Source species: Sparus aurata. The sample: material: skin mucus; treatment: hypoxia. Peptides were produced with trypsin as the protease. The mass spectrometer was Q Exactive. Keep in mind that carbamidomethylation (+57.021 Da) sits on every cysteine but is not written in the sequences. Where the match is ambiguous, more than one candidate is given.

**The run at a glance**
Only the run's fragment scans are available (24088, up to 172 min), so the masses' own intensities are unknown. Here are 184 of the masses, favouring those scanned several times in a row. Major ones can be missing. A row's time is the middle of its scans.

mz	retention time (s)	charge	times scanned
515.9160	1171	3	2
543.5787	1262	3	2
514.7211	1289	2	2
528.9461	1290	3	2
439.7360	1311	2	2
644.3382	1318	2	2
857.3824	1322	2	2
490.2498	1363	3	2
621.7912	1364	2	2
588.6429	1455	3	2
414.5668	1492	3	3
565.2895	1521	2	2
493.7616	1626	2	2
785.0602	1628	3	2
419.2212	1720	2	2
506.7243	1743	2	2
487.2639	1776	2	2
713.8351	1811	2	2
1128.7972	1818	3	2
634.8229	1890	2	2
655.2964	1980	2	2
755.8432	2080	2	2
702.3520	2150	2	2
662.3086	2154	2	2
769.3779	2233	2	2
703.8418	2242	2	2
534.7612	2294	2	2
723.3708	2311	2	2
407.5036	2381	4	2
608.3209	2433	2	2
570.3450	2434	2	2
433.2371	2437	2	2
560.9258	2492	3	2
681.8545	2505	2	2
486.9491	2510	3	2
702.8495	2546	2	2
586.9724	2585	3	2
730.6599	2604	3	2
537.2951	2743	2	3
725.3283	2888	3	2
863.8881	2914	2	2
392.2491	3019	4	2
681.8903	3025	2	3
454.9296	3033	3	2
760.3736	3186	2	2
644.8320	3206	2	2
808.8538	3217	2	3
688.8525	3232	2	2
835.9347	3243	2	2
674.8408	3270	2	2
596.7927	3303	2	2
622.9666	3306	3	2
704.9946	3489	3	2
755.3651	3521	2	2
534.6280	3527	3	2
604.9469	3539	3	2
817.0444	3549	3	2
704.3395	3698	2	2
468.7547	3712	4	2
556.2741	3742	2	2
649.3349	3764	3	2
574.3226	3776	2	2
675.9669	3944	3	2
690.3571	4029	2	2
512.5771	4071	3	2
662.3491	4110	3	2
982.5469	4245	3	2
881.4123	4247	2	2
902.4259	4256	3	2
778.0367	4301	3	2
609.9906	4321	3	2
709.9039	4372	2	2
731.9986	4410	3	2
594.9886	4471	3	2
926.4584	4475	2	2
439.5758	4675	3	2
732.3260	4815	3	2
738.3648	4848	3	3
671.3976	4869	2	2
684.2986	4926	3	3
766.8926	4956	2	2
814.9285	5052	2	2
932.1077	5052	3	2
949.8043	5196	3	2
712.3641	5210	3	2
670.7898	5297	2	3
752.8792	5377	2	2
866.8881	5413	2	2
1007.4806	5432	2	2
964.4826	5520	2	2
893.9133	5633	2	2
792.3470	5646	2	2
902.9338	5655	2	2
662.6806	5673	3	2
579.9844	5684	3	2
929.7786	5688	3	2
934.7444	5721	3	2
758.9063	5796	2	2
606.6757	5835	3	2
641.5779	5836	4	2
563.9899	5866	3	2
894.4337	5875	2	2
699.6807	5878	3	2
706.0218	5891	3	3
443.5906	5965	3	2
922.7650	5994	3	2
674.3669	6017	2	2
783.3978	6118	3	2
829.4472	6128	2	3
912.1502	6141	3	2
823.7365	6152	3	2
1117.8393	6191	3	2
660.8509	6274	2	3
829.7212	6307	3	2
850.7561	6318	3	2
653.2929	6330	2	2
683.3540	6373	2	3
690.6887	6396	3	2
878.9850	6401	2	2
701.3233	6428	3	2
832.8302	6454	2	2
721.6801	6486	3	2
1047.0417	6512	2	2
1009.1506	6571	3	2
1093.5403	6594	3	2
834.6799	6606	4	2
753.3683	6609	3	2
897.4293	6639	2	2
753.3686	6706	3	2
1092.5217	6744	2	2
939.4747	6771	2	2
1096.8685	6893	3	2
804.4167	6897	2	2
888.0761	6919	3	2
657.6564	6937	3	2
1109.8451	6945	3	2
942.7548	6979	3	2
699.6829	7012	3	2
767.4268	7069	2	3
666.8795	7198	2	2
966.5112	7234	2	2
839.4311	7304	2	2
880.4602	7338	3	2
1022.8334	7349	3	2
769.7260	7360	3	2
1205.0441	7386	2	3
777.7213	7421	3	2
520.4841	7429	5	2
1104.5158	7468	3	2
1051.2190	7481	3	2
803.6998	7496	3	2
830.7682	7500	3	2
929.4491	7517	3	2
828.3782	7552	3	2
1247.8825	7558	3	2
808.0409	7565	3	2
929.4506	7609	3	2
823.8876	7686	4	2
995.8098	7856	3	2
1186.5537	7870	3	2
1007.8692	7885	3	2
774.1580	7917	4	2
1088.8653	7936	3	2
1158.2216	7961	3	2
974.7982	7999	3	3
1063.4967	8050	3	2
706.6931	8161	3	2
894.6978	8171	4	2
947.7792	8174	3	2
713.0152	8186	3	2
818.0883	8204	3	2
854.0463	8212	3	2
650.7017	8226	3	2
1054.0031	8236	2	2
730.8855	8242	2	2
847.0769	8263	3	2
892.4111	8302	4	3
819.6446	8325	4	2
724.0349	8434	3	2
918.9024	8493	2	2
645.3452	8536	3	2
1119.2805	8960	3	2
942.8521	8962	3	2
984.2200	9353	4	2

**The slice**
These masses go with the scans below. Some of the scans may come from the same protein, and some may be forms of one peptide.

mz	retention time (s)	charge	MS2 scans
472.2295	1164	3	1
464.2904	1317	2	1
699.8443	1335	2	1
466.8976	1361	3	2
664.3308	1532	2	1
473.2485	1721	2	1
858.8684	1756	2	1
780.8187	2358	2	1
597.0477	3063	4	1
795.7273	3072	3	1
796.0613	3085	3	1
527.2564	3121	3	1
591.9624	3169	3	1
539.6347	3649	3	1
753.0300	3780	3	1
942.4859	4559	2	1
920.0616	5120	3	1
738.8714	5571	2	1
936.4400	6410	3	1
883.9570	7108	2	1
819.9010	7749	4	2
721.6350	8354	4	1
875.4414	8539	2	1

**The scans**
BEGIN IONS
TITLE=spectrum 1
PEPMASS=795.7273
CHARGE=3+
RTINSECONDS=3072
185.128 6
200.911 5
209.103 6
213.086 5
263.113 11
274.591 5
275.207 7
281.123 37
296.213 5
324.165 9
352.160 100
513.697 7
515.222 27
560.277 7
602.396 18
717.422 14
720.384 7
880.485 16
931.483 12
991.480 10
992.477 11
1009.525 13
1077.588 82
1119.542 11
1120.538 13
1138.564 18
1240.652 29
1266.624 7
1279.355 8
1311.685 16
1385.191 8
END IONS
Best candidate: LAEERYTQQQEEYDSVLRK
Conf.: probable
Fragment assignments: 602.40 = y5 | 1138.56 = y9 | 880.49 = y7 | 717.42 = y6 | 1120.54 = b9 13C | 1009.53 = y8 | 1119.54 = b9 | 992.48 = b8 13C | 991.48 = b8 | 1266.62 = y10 | 560.28 = b9++ | 185.13 = b2

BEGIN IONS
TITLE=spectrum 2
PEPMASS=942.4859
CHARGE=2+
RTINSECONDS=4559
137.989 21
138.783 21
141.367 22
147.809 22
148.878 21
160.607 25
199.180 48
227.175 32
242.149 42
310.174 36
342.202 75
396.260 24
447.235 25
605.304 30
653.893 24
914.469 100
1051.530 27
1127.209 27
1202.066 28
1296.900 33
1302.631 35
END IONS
Best candidate: LLDLQSYHPQLEHYK
Conf.: probable
Fragment assignments: 914.47 = y7 | 342.20 = b3 | 199.18 = a2 | 242.15 = LQ internal | 310.17 = y2 | 227.18 = b2 | 605.30 = PQLEH internal | 1051.53 = y8 | 447.24 = y3

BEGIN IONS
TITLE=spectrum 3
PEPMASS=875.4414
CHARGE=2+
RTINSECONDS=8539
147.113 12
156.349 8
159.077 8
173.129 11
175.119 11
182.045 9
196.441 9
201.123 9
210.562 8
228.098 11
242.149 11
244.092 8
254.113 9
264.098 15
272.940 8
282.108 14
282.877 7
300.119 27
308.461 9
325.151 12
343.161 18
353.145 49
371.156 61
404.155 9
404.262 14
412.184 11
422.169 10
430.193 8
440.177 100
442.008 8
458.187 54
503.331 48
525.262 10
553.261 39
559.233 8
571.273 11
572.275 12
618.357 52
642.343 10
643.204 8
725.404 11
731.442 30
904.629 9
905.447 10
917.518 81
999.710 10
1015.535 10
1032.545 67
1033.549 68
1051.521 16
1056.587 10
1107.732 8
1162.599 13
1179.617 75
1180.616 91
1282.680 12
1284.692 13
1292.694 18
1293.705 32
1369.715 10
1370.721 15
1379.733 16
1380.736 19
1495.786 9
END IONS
Best candidate: (pyro)-QTSASLFDWIDVTRK
Conf.: secure
Fragment assignments: 440.18 = b5-H2O | 1180.62 = y9 13C | 917.52 = y7 | 1179.62 = y9 | 1033.55 = y8 13C | 1032.55 = y8 | 371.16 = b4 | 458.19 = b5 | 618.36 = y5 | 353.15 = b4-H2O | 503.33 = y4 | 553.26 = b6-H2O | 731.44 = y6 | 300.12 = b3 | 1380.74 = y11 13C | 1292.69 = y10 | 343.16 = a4 | 1379.73 = y11 | 404.26 = y3 | 282.11 = b3-H2O | 1162.60 = y9-NH3 | 147.11 = y1 | 173.13 = SL-CO internal | 571.27 = b6 | 201.12 = SL internal | 159.08 = SA internal | 430.19 = a5

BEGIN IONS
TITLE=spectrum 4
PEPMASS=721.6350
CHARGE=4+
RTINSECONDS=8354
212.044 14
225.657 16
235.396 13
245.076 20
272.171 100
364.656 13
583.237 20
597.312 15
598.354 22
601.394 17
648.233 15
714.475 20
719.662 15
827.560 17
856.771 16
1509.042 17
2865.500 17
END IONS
Best candidate: KENLLPPDSADLLLDAQAATGHIIDPR
Conf.: uncertain
Fragment assignments: 272.17 = y2 | 598.35 = b5 | 583.24 = PPDSAD internal

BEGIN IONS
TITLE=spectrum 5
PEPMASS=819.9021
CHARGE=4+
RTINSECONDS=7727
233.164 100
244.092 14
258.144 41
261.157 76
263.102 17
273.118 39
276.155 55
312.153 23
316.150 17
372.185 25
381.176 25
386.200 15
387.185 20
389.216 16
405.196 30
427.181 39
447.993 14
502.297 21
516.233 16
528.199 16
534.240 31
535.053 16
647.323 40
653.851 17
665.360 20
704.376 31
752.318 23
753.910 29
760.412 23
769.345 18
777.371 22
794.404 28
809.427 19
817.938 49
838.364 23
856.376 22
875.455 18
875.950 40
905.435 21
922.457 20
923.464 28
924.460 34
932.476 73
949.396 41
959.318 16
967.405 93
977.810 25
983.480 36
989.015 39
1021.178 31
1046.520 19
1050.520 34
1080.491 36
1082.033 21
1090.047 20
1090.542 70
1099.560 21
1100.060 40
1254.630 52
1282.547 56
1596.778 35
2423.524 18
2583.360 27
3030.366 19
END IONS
Best candidate: ESLDSTHSQLSDLNDQVTRLNYLLEEEK
Conf.: secure
Fragment assignments: 967.41 = b9-H2O | 932.48 = y15++ | 1282.55 = b12-H2O | 276.16 = y2 | 817.94 = y13++ | 258.14 = y2-H2O | 647.32 = y5 | 989.02 = y16++ | 427.18 = b4-H2O | 1080.49 = b10-H2O | 534.24 = y4 | 704.38 = y11++ | 405.20 = y3 | 753.91 = y12++ | 923.46 = y7 | 312.15 = b3-H2O | 752.32 = b7-H2O | 760.41 = y6 | 387.19 = y3-H2O | 1090.05 = y18++ | 1046.52 = y17++ | 809.43 = y13-NH3++ | 875.46 = y14++ | 316.15 = SLD internal | 653.85 = y10++ | 516.23 = y4-H2O | 244.09 = DQ internal

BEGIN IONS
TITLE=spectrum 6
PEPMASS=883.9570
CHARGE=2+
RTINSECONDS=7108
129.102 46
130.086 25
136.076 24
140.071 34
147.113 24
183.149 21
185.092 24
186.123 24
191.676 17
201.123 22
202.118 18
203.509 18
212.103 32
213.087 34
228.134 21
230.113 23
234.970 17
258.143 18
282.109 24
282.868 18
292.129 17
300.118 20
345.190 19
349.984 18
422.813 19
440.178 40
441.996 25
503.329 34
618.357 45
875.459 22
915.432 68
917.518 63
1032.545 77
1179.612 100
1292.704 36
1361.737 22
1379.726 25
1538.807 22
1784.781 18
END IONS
Against scan 3, the neutral mass is about 17.03 Da heavier. Shared peaks include scan 3's y1, y4, y5, y7, y8, y9, y10 and y11.
Best candidate: QTSASLFDWIDVTRK
Conf.: secure
Fragment assignments: 1179.61 = y9 | 1032.55 = y8 | 917.52 = y7 | 129.10 = y1-H2O | 618.36 = y5 | 1292.70 = y10 | 503.33 = y4 | 213.09 = b2-NH3 | 212.10 = b2-H2O | 130.09 = y1-NH3 | 1379.73 = y11 | 147.11 = y1 | 230.11 = b2 | 201.12 = SL internal | 300.12 = b3-NH3 | 202.12 = a2

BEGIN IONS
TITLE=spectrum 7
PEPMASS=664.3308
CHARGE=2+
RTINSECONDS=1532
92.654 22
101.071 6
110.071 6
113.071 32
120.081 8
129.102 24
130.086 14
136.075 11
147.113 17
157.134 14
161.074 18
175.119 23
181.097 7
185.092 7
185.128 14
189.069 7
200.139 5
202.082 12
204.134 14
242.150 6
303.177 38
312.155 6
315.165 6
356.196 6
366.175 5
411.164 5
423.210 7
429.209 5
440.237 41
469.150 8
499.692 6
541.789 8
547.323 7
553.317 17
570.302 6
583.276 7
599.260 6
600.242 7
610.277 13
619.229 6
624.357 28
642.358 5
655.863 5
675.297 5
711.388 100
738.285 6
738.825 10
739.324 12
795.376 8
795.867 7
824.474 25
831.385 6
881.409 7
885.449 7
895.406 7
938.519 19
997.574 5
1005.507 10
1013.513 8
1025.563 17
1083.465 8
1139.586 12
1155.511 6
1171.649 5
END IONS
Best candidate: GMGGSNLSAIHQR
Conf.: secure
Fragment assignments: 711.39 = y6 | 440.24 = y3 | 303.18 = y2 | 624.36 = y5 | 824.47 = y7 | 175.12 = y1 | 938.52 = y8 | 161.07 = a2 | 553.32 = y4 | 185.13 = AI internal | 157.13 = AI-CO internal | 1139.59 = y11 | 202.08 = SN internal | 541.79 = y10++ | 600.24 = b7-NH3 | 423.21 = y3-NH3 | 189.07 = b2 | 110.07 = imm. H | 315.17 = SNL internal | 101.07 = imm. Q | 599.26 = b7-H2O | 570.30 = y11++ | 356.20 = y6++

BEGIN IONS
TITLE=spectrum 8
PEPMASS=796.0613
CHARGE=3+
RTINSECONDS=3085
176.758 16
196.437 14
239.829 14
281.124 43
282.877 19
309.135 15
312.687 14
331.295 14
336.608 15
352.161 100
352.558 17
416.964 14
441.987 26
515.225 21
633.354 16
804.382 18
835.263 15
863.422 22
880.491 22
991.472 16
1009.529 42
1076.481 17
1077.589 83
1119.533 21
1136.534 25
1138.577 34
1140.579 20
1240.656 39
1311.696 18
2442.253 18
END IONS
Best candidate: LAEERYTQQQEEYDSVLRK via the M+1 peak
Conf.: probable
Fragment assignments: 1009.53 = y8 | 1138.58 = y9 | 1136.53 = y18++ | 863.42 = b7 | 880.49 = y7 | 1119.53 = b9 | 991.47 = b8

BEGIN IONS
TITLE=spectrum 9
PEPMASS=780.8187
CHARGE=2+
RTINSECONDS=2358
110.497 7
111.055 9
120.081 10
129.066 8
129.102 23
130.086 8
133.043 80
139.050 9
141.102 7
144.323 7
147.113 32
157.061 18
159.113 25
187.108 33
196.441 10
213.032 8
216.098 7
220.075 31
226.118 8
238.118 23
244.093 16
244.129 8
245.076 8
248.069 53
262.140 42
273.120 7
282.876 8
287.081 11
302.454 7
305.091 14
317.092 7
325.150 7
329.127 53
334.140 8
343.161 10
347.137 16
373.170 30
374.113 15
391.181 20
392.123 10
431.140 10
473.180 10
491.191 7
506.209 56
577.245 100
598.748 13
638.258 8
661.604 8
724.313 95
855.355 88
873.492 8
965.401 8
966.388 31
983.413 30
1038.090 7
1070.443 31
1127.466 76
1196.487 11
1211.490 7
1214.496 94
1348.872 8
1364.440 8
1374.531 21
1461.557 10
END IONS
Best candidate: VSCSGSQMFADEDK
Conf.: secure
Fragment assignments: 577.25 = y5 | 724.31 = y6 | 1214.50 = y11 | 855.36 = y7 | 133.04 = imm. C(cam) | 1127.47 = y10 | 506.21 = y4 | 329.13 = b3-H2O | 248.07 = SC internal | 262.14 = y2 | 187.11 = b2 | 147.11 = y1 | 220.08 = SC-CO internal | 1070.44 = y9 | 966.39 = b9-H2O | 983.41 = y8 | 373.17 = y3-H2O | 159.11 = a2 | 129.10 = y1-H2O | 1374.53 = y12 | 391.18 = y3 | 347.14 = b3 | 305.09 = CSG internal | 598.75 = y11-H2O++ | 287.08 = CSG-H2O internal | 1196.49 = y11-H2O | 431.14 = ADED internal | 392.12 = SCSG internal | 473.18 = b5-H2O | 120.08 = imm. F | 1461.56 = y13 | 130.09 = y1-NH3 | 965.40 = y8-H2O | 334.14 = FAD internal | 245.08 = DE internal | 244.13 = y2-H2O | 216.10 = SQ internal | 491.19 = b5 | 273.12 = GSQ internal

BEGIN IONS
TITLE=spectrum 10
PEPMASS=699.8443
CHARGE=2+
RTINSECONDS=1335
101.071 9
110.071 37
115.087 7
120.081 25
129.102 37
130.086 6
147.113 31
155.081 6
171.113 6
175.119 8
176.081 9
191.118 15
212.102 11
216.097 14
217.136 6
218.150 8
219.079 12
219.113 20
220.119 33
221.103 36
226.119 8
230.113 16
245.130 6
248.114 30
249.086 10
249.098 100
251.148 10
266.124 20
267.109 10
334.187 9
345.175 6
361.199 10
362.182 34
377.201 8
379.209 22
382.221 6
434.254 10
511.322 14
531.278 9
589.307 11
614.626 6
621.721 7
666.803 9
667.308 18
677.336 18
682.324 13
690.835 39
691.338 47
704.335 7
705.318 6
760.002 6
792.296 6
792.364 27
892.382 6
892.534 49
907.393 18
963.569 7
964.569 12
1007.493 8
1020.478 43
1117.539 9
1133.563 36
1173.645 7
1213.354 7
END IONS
Best candidate: QHLLDDNERMK
Conf.: secure
Fragment assignments: 249.10 = b2-NH3 | 691.34 = p-H2O++ 13C | 1020.48 = y8 | 690.84 = p-H2O++ | 129.10 = y1-H2O | 110.07 = imm. H | 1133.56 = y9 | 362.18 = b3-NH3 | 147.11 = y1 | 248.11 = b2-H2O | 792.36 = y6 | 379.21 = b3 | 266.12 = b2 | 907.39 = y7 | 677.34 = y5 | 589.31 = b5-H2O | 434.25 = y3 | 251.15 = HL internal | 361.20 = b3-H2O | 101.07 = a1 | 704.34 = b6-H2O | 130.09 = y1-NH3 | 705.32 = b6-NH3

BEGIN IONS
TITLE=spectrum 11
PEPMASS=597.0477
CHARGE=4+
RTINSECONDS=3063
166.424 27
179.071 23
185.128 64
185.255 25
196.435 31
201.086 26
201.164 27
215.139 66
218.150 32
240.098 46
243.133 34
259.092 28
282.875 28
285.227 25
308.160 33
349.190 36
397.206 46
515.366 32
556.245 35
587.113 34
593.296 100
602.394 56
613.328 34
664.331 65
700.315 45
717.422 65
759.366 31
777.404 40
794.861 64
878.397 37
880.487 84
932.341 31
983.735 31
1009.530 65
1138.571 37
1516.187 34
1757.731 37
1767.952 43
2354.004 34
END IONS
Same neutral mass as scan 1, in a different charge state and at about the same time. The peaks in common include that scan's b2, y5, y6, y7, y8 and y9.
Best candidate: LAEERYTQQQEEYDSVLRK
Conf.: probable
Fragment assignments: 880.49 = y7 | 1009.53 = y8 | 717.42 = y6 | 185.13 = b2 | 602.39 = y5 | 1138.57 = y9 | 515.37 = y4

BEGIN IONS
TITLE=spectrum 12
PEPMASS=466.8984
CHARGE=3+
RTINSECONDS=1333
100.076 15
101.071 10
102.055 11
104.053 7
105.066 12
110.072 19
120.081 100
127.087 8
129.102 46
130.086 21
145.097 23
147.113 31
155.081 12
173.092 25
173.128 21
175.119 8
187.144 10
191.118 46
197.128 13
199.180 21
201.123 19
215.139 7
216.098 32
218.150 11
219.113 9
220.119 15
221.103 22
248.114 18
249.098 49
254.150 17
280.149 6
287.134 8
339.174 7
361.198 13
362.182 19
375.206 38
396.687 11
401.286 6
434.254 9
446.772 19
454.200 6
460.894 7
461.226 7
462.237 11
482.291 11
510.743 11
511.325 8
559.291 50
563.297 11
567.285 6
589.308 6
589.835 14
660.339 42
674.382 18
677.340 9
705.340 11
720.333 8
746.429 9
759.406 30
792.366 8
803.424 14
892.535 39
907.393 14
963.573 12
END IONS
Same neutral mass as scan 10, in a different charge state and at about the same time. Shared peaks include that scan's y1, y3, y5, y6 and y7.
Best candidate: QHLLDDNERMK
Conf.: secure
Fragment assignments: 249.10 = b2-NH3 | 129.10 = y1-H2O | 147.11 = y1 | 130.09 = y1-NH3 | 362.18 = b3-NH3 | 110.07 = imm. H | 248.11 = b2-H2O | 907.39 = y7 | 361.20 = b3-H2O | 396.69 = y6++ | 510.74 = y8++ | 563.30 = y4 | 102.06 = imm. E | 101.07 = a1 | 434.25 = y3 | 677.34 = y5 | 792.37 = y6 | 461.23 = p-NH3+++ | 104.05 = imm. M | 339.17 = y5++ | 460.89 = p-H2O+++ | 589.31 = b5-H2O | 454.20 = y7++ | 567.29 = y9++

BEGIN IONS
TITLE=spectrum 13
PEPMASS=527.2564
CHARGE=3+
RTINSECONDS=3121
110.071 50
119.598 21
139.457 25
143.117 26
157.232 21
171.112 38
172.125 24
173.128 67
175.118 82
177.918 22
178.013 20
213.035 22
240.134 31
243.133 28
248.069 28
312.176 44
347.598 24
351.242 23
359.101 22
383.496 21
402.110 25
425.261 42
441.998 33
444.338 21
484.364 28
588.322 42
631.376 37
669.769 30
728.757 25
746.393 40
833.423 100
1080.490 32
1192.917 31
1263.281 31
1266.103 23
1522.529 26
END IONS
Best candidate: LGSLESCSSAYLHR
Conf.: secure
Fragment assignments: 833.42 = y7 | 175.12 = y1 | 110.07 = imm. H | 312.18 = y2 | 425.26 = y3 | 588.32 = y4 | 746.39 = y6 | 171.11 = b2 | 1080.49 = y9 | 240.13 = b3-H2O | 243.13 = LE internal | 248.07 = SC internal | 143.12 = a2

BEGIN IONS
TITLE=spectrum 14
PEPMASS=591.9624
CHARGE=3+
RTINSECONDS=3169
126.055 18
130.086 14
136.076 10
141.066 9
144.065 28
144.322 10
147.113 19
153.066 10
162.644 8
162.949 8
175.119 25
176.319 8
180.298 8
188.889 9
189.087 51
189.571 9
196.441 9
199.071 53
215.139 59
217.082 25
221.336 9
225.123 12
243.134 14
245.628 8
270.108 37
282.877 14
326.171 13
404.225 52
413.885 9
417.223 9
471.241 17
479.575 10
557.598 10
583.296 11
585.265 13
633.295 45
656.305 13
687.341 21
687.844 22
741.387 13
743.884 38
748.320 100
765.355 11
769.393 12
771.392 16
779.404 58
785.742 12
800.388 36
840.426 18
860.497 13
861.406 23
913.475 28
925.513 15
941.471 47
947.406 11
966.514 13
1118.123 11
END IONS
Best candidate: DTAIERNLIDNDTQR
Conf.: secure
Fragment assignments: 748.32 = y6 | 215.14 = IE-CO internal | 779.40 = y13++ | 199.07 = b2-H2O | 404.23 = y3 | 189.09 = a2 | 633.30 = y5 | 743.88 = y12++ | 270.11 = b3-H2O | 800.39 = b7 | 913.48 = b8 | 175.12 = y1 | 217.08 = b2 | 861.41 = y7 | 687.84 = y11++ 13C | 687.34 = y11++ | 243.13 = IE internal | 225.12 = IE-H2O internal

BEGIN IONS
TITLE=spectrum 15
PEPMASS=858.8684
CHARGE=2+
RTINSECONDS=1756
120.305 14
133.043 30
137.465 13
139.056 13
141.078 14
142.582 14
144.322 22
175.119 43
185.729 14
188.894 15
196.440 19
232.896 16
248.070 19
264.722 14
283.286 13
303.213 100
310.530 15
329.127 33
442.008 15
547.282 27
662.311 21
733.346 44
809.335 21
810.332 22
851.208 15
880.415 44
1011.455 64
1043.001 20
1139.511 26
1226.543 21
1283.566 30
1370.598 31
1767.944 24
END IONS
Compared with scan 9, this peptide measures about 156.10 Da heavier. Moved by the same mass: that scan's y1 to 303.21 (y2 here), y3 to 547.28 (y4 here), y4 to 662.31 (y5 here), y5 to 733.35 (y6 here), y6 to 880.42 (y7 here).
Best candidate: VSCSGSQMFADEDKR
Conf.: secure
Fragment assignments: 303.21 = y2 | 1011.46 = y8 | 733.35 = y6 | 880.42 = y7 | 175.12 = y1 | 329.13 = b3-H2O | 1370.60 = y12 | 1283.57 = y11 | 133.04 = imm. C(cam) | 547.28 = y4 | 1139.51 = y9 | 809.34 = y14++ | 1226.54 = y10 | 662.31 = y5 | 248.07 = SC internal

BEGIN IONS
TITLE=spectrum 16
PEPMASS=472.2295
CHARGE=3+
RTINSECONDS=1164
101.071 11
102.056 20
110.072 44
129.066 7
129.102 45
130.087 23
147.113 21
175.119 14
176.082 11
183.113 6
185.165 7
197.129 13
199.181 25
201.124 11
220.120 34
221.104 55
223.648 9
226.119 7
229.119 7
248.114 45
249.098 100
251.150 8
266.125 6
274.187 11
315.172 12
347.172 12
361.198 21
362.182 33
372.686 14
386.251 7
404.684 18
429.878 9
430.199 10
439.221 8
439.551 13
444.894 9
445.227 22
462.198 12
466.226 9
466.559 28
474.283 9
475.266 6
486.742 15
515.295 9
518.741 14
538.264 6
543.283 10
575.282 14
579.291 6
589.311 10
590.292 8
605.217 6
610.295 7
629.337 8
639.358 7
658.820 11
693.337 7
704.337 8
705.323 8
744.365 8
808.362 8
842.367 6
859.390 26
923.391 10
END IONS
Relative to scan 10, the neutral mass is about 15.99 Da heavier. Shared peaks include scan 10's b2 and y1. Moved by the same mass: that scan's y5 to 693.34, y6 to 808.36, y7 to 923.39.
Best candidate: QHLLDDNERM(ox)K
Conf.: secure
Fragment assignments: 249.10 = b2-NH3 | 248.11 = b2-H2O | 129.10 = y1-H2O | 110.07 = imm. H | 362.18 = b3-NH3 | 466.56 = p-NH3+++ | 859.39 = y7-CH4SO | 130.09 = y1-NH3 | 147.11 = y1 | 361.20 = b3-H2O | 102.06 = imm. E | 404.68 = y6++ | 486.74 = y8-CH4SO++ | 372.69 = y6-CH4SO++ | 518.74 = y8++ | 575.28 = y9++ | 462.20 = y7++ | 315.17 = y5-CH4SO++ | 347.17 = y5++ | 101.07 = a1 | 201.12 = LD-CO internal | 923.39 = y7 | 430.20 = y7-CH4SO++ | 543.28 = y9-CH4SO++ | 589.31 = b5-H2O | 515.30 = y4-CH4SO | 474.28 = b4-H2O | 466.23 = p-H2O+++ | 744.37 = y6-CH4SO | 251.15 = HL internal | 704.34 = b6-H2O | 590.29 = b5-NH3 | 629.34 = y5-CH4SO | 705.32 = b6-NH3 | 808.36 = y6 | 693.34 = y5 | 229.12 = LD internal | 386.25 = y3-CH4SO | 579.29 = y4 | 475.27 = b4-NH3 | 266.13 = b2

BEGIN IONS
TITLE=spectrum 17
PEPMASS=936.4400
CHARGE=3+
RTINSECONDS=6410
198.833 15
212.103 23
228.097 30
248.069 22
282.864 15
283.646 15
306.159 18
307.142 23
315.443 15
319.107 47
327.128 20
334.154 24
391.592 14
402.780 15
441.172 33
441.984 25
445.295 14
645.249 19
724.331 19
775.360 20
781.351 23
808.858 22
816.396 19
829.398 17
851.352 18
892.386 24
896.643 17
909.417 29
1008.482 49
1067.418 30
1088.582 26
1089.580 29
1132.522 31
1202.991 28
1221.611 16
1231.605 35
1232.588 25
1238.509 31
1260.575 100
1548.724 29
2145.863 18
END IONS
Best candidate: SCAIDLRQMGQPNDNVVQTLEMCK
Conf.: probable
Fragment assignments: 1260.58 = b11 | 1008.48 = y8 | 319.11 = b3 | 441.17 = PNDN internal | 1132.52 = b10 | 909.42 = y7 | 1232.59 = a11 | 892.39 = y7-NH3 | 781.35 = y6 | 307.14 = y2 | 248.07 = b2 | 327.13 = PND internal | 816.40 = b7 | 829.40 = y14-H2O++ | 1221.61 = y10

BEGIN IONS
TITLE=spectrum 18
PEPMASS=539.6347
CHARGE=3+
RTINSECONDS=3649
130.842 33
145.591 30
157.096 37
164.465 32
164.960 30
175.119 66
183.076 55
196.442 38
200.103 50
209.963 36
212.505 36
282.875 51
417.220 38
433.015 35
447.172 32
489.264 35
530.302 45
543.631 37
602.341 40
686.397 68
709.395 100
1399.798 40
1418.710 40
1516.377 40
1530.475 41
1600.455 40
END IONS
Best candidate: AQFLRSEVGVINQR
Conf.: probable
Fragment assignments: 709.40 = y12++ | 686.40 = y6 | 175.12 = y1 | 183.08 = b2-NH3 | 200.10 = b2 | 530.30 = y4 | 417.22 = y3 | 157.10 = VG internal

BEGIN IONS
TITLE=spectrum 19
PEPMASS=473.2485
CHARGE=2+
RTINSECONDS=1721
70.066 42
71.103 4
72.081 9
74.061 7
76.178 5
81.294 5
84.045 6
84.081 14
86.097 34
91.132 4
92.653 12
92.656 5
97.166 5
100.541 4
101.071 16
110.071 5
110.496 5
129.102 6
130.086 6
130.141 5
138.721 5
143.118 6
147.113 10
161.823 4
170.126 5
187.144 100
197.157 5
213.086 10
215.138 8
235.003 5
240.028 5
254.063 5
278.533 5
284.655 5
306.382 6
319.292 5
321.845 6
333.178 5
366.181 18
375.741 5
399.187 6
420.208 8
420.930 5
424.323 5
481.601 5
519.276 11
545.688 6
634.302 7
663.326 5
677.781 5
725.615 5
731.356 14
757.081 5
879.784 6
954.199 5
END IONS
Best candidate: TIPDVSADK
Conf.: secure
Fragment assignments: 187.14 = a2 | 70.07 = imm. P | 86.10 = imm. L/I | 366.18 = y7++ | 84.08 = imm. K-NH3 | 731.36 = y7 | 519.28 = y5 | 147.11 = y1 | 213.09 = PD internal | 72.08 = imm. V | 215.14 = b2 | 420.21 = y4 | 74.06 = a1 | 634.30 = y6 | 129.10 = y1-H2O | 130.09 = y1-NH3 | 399.19 = PDVS internal | 333.18 = y3

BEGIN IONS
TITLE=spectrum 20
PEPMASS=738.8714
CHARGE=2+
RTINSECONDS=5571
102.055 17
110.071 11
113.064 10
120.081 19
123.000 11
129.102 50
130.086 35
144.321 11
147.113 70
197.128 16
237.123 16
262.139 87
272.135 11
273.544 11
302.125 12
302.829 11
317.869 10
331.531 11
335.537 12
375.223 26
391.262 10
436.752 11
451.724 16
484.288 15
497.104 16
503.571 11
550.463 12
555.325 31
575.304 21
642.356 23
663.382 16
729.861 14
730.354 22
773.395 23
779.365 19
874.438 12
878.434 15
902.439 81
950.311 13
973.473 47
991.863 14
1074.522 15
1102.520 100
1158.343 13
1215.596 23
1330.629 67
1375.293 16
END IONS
Best candidate: RDVLASMEAELDK
Conf.: secure
Fragment assignments: 1102.52 = b10 | 262.14 = y2 | 902.44 = b8 | 147.11 = y1 | 1330.63 = b12 | 129.10 = y1-H2O | 973.47 = b9 | 130.09 = y1-NH3 | 555.33 = b5 | 375.22 = y3 | 773.40 = b7 | 642.36 = b6 | 1215.60 = b11 | 730.35 = p-NH3++ | 575.30 = y5 | 102.06 = imm. E | 451.72 = b8++ | 484.29 = b4 | 1074.52 = a10 | 729.86 = p-H2O++ | 874.44 = a8 | 272.14 = b2

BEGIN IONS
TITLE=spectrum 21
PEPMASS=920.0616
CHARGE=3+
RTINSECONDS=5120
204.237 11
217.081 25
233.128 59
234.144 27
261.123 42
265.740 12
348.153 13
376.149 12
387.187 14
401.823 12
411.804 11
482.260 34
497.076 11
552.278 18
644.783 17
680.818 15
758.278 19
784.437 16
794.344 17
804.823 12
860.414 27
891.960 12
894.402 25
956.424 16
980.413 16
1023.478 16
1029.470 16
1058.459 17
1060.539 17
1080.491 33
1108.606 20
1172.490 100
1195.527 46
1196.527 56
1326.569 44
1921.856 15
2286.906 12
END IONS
Best candidate: SEVVHGGGNGYDPYMDGYNTYTFSK
Conf.: probable
Fragment assignments: 1172.49 = b12 | 233.13 = PY-CO internal | 1196.53 = y10 13C | 1195.53 = y10 | 1326.57 = y11 | 261.12 = PY internal | 482.26 = y4 | 1080.49 = y9 | 234.14 = y2 | 860.41 = y7 | 217.08 = b2 | 894.40 = b10 | 552.28 = b5 | 1023.48 = y8 | 376.15 = YDP internal

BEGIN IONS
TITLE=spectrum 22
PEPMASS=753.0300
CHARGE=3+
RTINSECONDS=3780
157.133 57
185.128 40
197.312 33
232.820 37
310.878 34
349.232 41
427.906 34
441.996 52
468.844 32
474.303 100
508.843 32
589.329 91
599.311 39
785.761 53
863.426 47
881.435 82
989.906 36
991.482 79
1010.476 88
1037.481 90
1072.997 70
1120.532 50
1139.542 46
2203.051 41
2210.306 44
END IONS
Compared with scan 1, this peptide measures about 128.09 Da lighter. Shared peaks include scan 1's b2 and b8. Shifted by that mass: scan 1's y5 to 474.30 (y4 here), y6 to 589.33 (y5 here), y8 to 881.44 (y7 here), y9 to 1010.48 (y8 here).
Best candidate: LAEERYTQQQEEYDSVLR
Conf.: probable
Fragment assignments: 474.30 = y4 | 589.33 = y5 | 1010.48 = y8 | 881.44 = y7 | 991.48 = b8 | 157.13 = a2 | 1120.53 = y9-H2O | 863.43 = b7 | 185.13 = b2 | 599.31 = b5

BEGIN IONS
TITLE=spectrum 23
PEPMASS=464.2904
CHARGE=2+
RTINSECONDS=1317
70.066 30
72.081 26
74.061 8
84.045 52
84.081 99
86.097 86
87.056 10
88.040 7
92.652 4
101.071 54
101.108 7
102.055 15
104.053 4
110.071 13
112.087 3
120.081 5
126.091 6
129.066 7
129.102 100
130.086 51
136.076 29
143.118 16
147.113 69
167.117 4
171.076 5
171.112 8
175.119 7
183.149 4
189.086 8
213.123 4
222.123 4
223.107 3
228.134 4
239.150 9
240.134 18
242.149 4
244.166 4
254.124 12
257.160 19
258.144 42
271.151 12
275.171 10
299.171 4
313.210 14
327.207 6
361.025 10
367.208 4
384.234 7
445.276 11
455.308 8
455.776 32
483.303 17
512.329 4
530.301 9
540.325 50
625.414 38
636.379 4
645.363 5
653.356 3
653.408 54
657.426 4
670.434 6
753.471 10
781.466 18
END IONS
Best candidate: NRLVGLQK
Conf.: secure
Fragment assignments: 129.10 = y1-H2O | 84.08 = imm. K-NH3 | 86.10 = imm. L/I | 147.11 = y1 | 653.41 = b6 | 101.07 = imm. Q | 84.05 = imm. Q-NH3 | 130.09 = y1-NH3 | 540.33 = b5 | 258.14 = y2-NH3 | 625.41 = a6 | 455.78 = p-NH3++ | 72.08 = imm. V | 257.16 = y2-H2O | 781.47 = b7 | 483.30 = b4 | 143.12 = GL-CO internal | 271.15 = b2 | 254.12 = b2-NH3 | 445.28 = y4 | 87.06 = a1 | 275.17 = y2 | 753.47 = a7 | 171.11 = GL internal | 455.31 = a4 | 101.11 = imm. K | 384.23 = b3 | 327.21 = b6++ | 512.33 = a5 | 636.38 = b6-NH3 | 657.43 = y6 | 299.17 = GLQ internal | 242.15 = LQ internal | 367.21 = b3-NH3 | 112.09 = imm. R-NH3

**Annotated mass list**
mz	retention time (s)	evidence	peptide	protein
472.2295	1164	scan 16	QHLLDDNERM(ox)K	Desmoplakin b (A0A671W225)
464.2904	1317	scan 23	NRLVGLQK	Desmoplakin b (A0A671W225)
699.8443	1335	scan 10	QHLLDDNERMK	Desmoplakin b (A0A671W225)
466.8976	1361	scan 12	QHLLDDNERMK	Desmoplakin b (A0A671W225)
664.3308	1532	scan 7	GMGGSNLSAIHQR	Desmoplakin b (A0A671W225)
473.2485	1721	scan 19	TIPDVSADK	Desmoplakin b (A0A671W225)
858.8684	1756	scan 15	VSCSGSQMFADEDKR	Desmoplakin b (A0A671W225)
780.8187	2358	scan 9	VSCSGSQMFADEDK	Desmoplakin b (A0A671W225)
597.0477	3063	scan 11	LAEERYTQQQEEYDSVLRK	Desmoplakin b (A0A671W225)
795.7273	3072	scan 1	LAEERYTQQQEEYDSVLRK	Desmoplakin b (A0A671W225)
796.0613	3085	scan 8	LAEERYTQQQEEYDSVLRK via the M+1 peak	Desmoplakin b (A0A671W225)
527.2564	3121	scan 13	LGSLESCSSAYLHR	Desmoplakin b (A0A671W225)
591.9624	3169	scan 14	DTAIERNLIDNDTQR	Desmoplakin b (A0A671W225)
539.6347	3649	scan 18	AQFLRSEVGVINQR	Desmoplakin b (A0A671W225)
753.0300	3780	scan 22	LAEERYTQQQEEYDSVLR	Desmoplakin b (A0A671W225)
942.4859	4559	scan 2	LLDLQSYHPQLEHYK	Desmoplakin b (A0A671W225)
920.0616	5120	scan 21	SEVVHGGGNGYDPYMDGYNTYTFSK	Desmoplakin b (A0A671W225)
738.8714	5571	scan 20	RDVLASMEAELDK	Desmoplakin b (A0A671W225)
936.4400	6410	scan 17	SCAIDLRQMGQPNDNVVQTLEMCK	Desmoplakin b (A0A671W225)
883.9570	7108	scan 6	QTSASLFDWIDVTRK	Desmoplakin b (A0A671W225)
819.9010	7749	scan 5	ESLDSTHSQLSDLNDQVTRLNYLLEEEK	Desmoplakin b (A0A671W225)
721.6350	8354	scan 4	KENLLPPDSADLLLDAQAATGHIIDPR (uncertain)	Desmoplakin b (A0A671W225), if the peptide is right
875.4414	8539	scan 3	(pyro)-QTSASLFDWIDVTRK	Desmoplakin b (A0A671W225)

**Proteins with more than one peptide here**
- Scans 1, 2, 3, 5, 6, 7, 8, 9, 10, 11, 12, 13, 14, 15, 16, 17, 18, 19, 20, 21, 22 and 23: 17 peptides of Desmoplakin b (LOC115591463, A0A671W225). These scans cover residues 33-57, 99-111, 153-176, 618-632, 834-861, 917-929, 973-1002, 1190-1217, 1222-1240, 1347-1357, 1411-1418, 1480-1488 and 1636-1650 of its 4676 residues. Scan 4 may belong here too.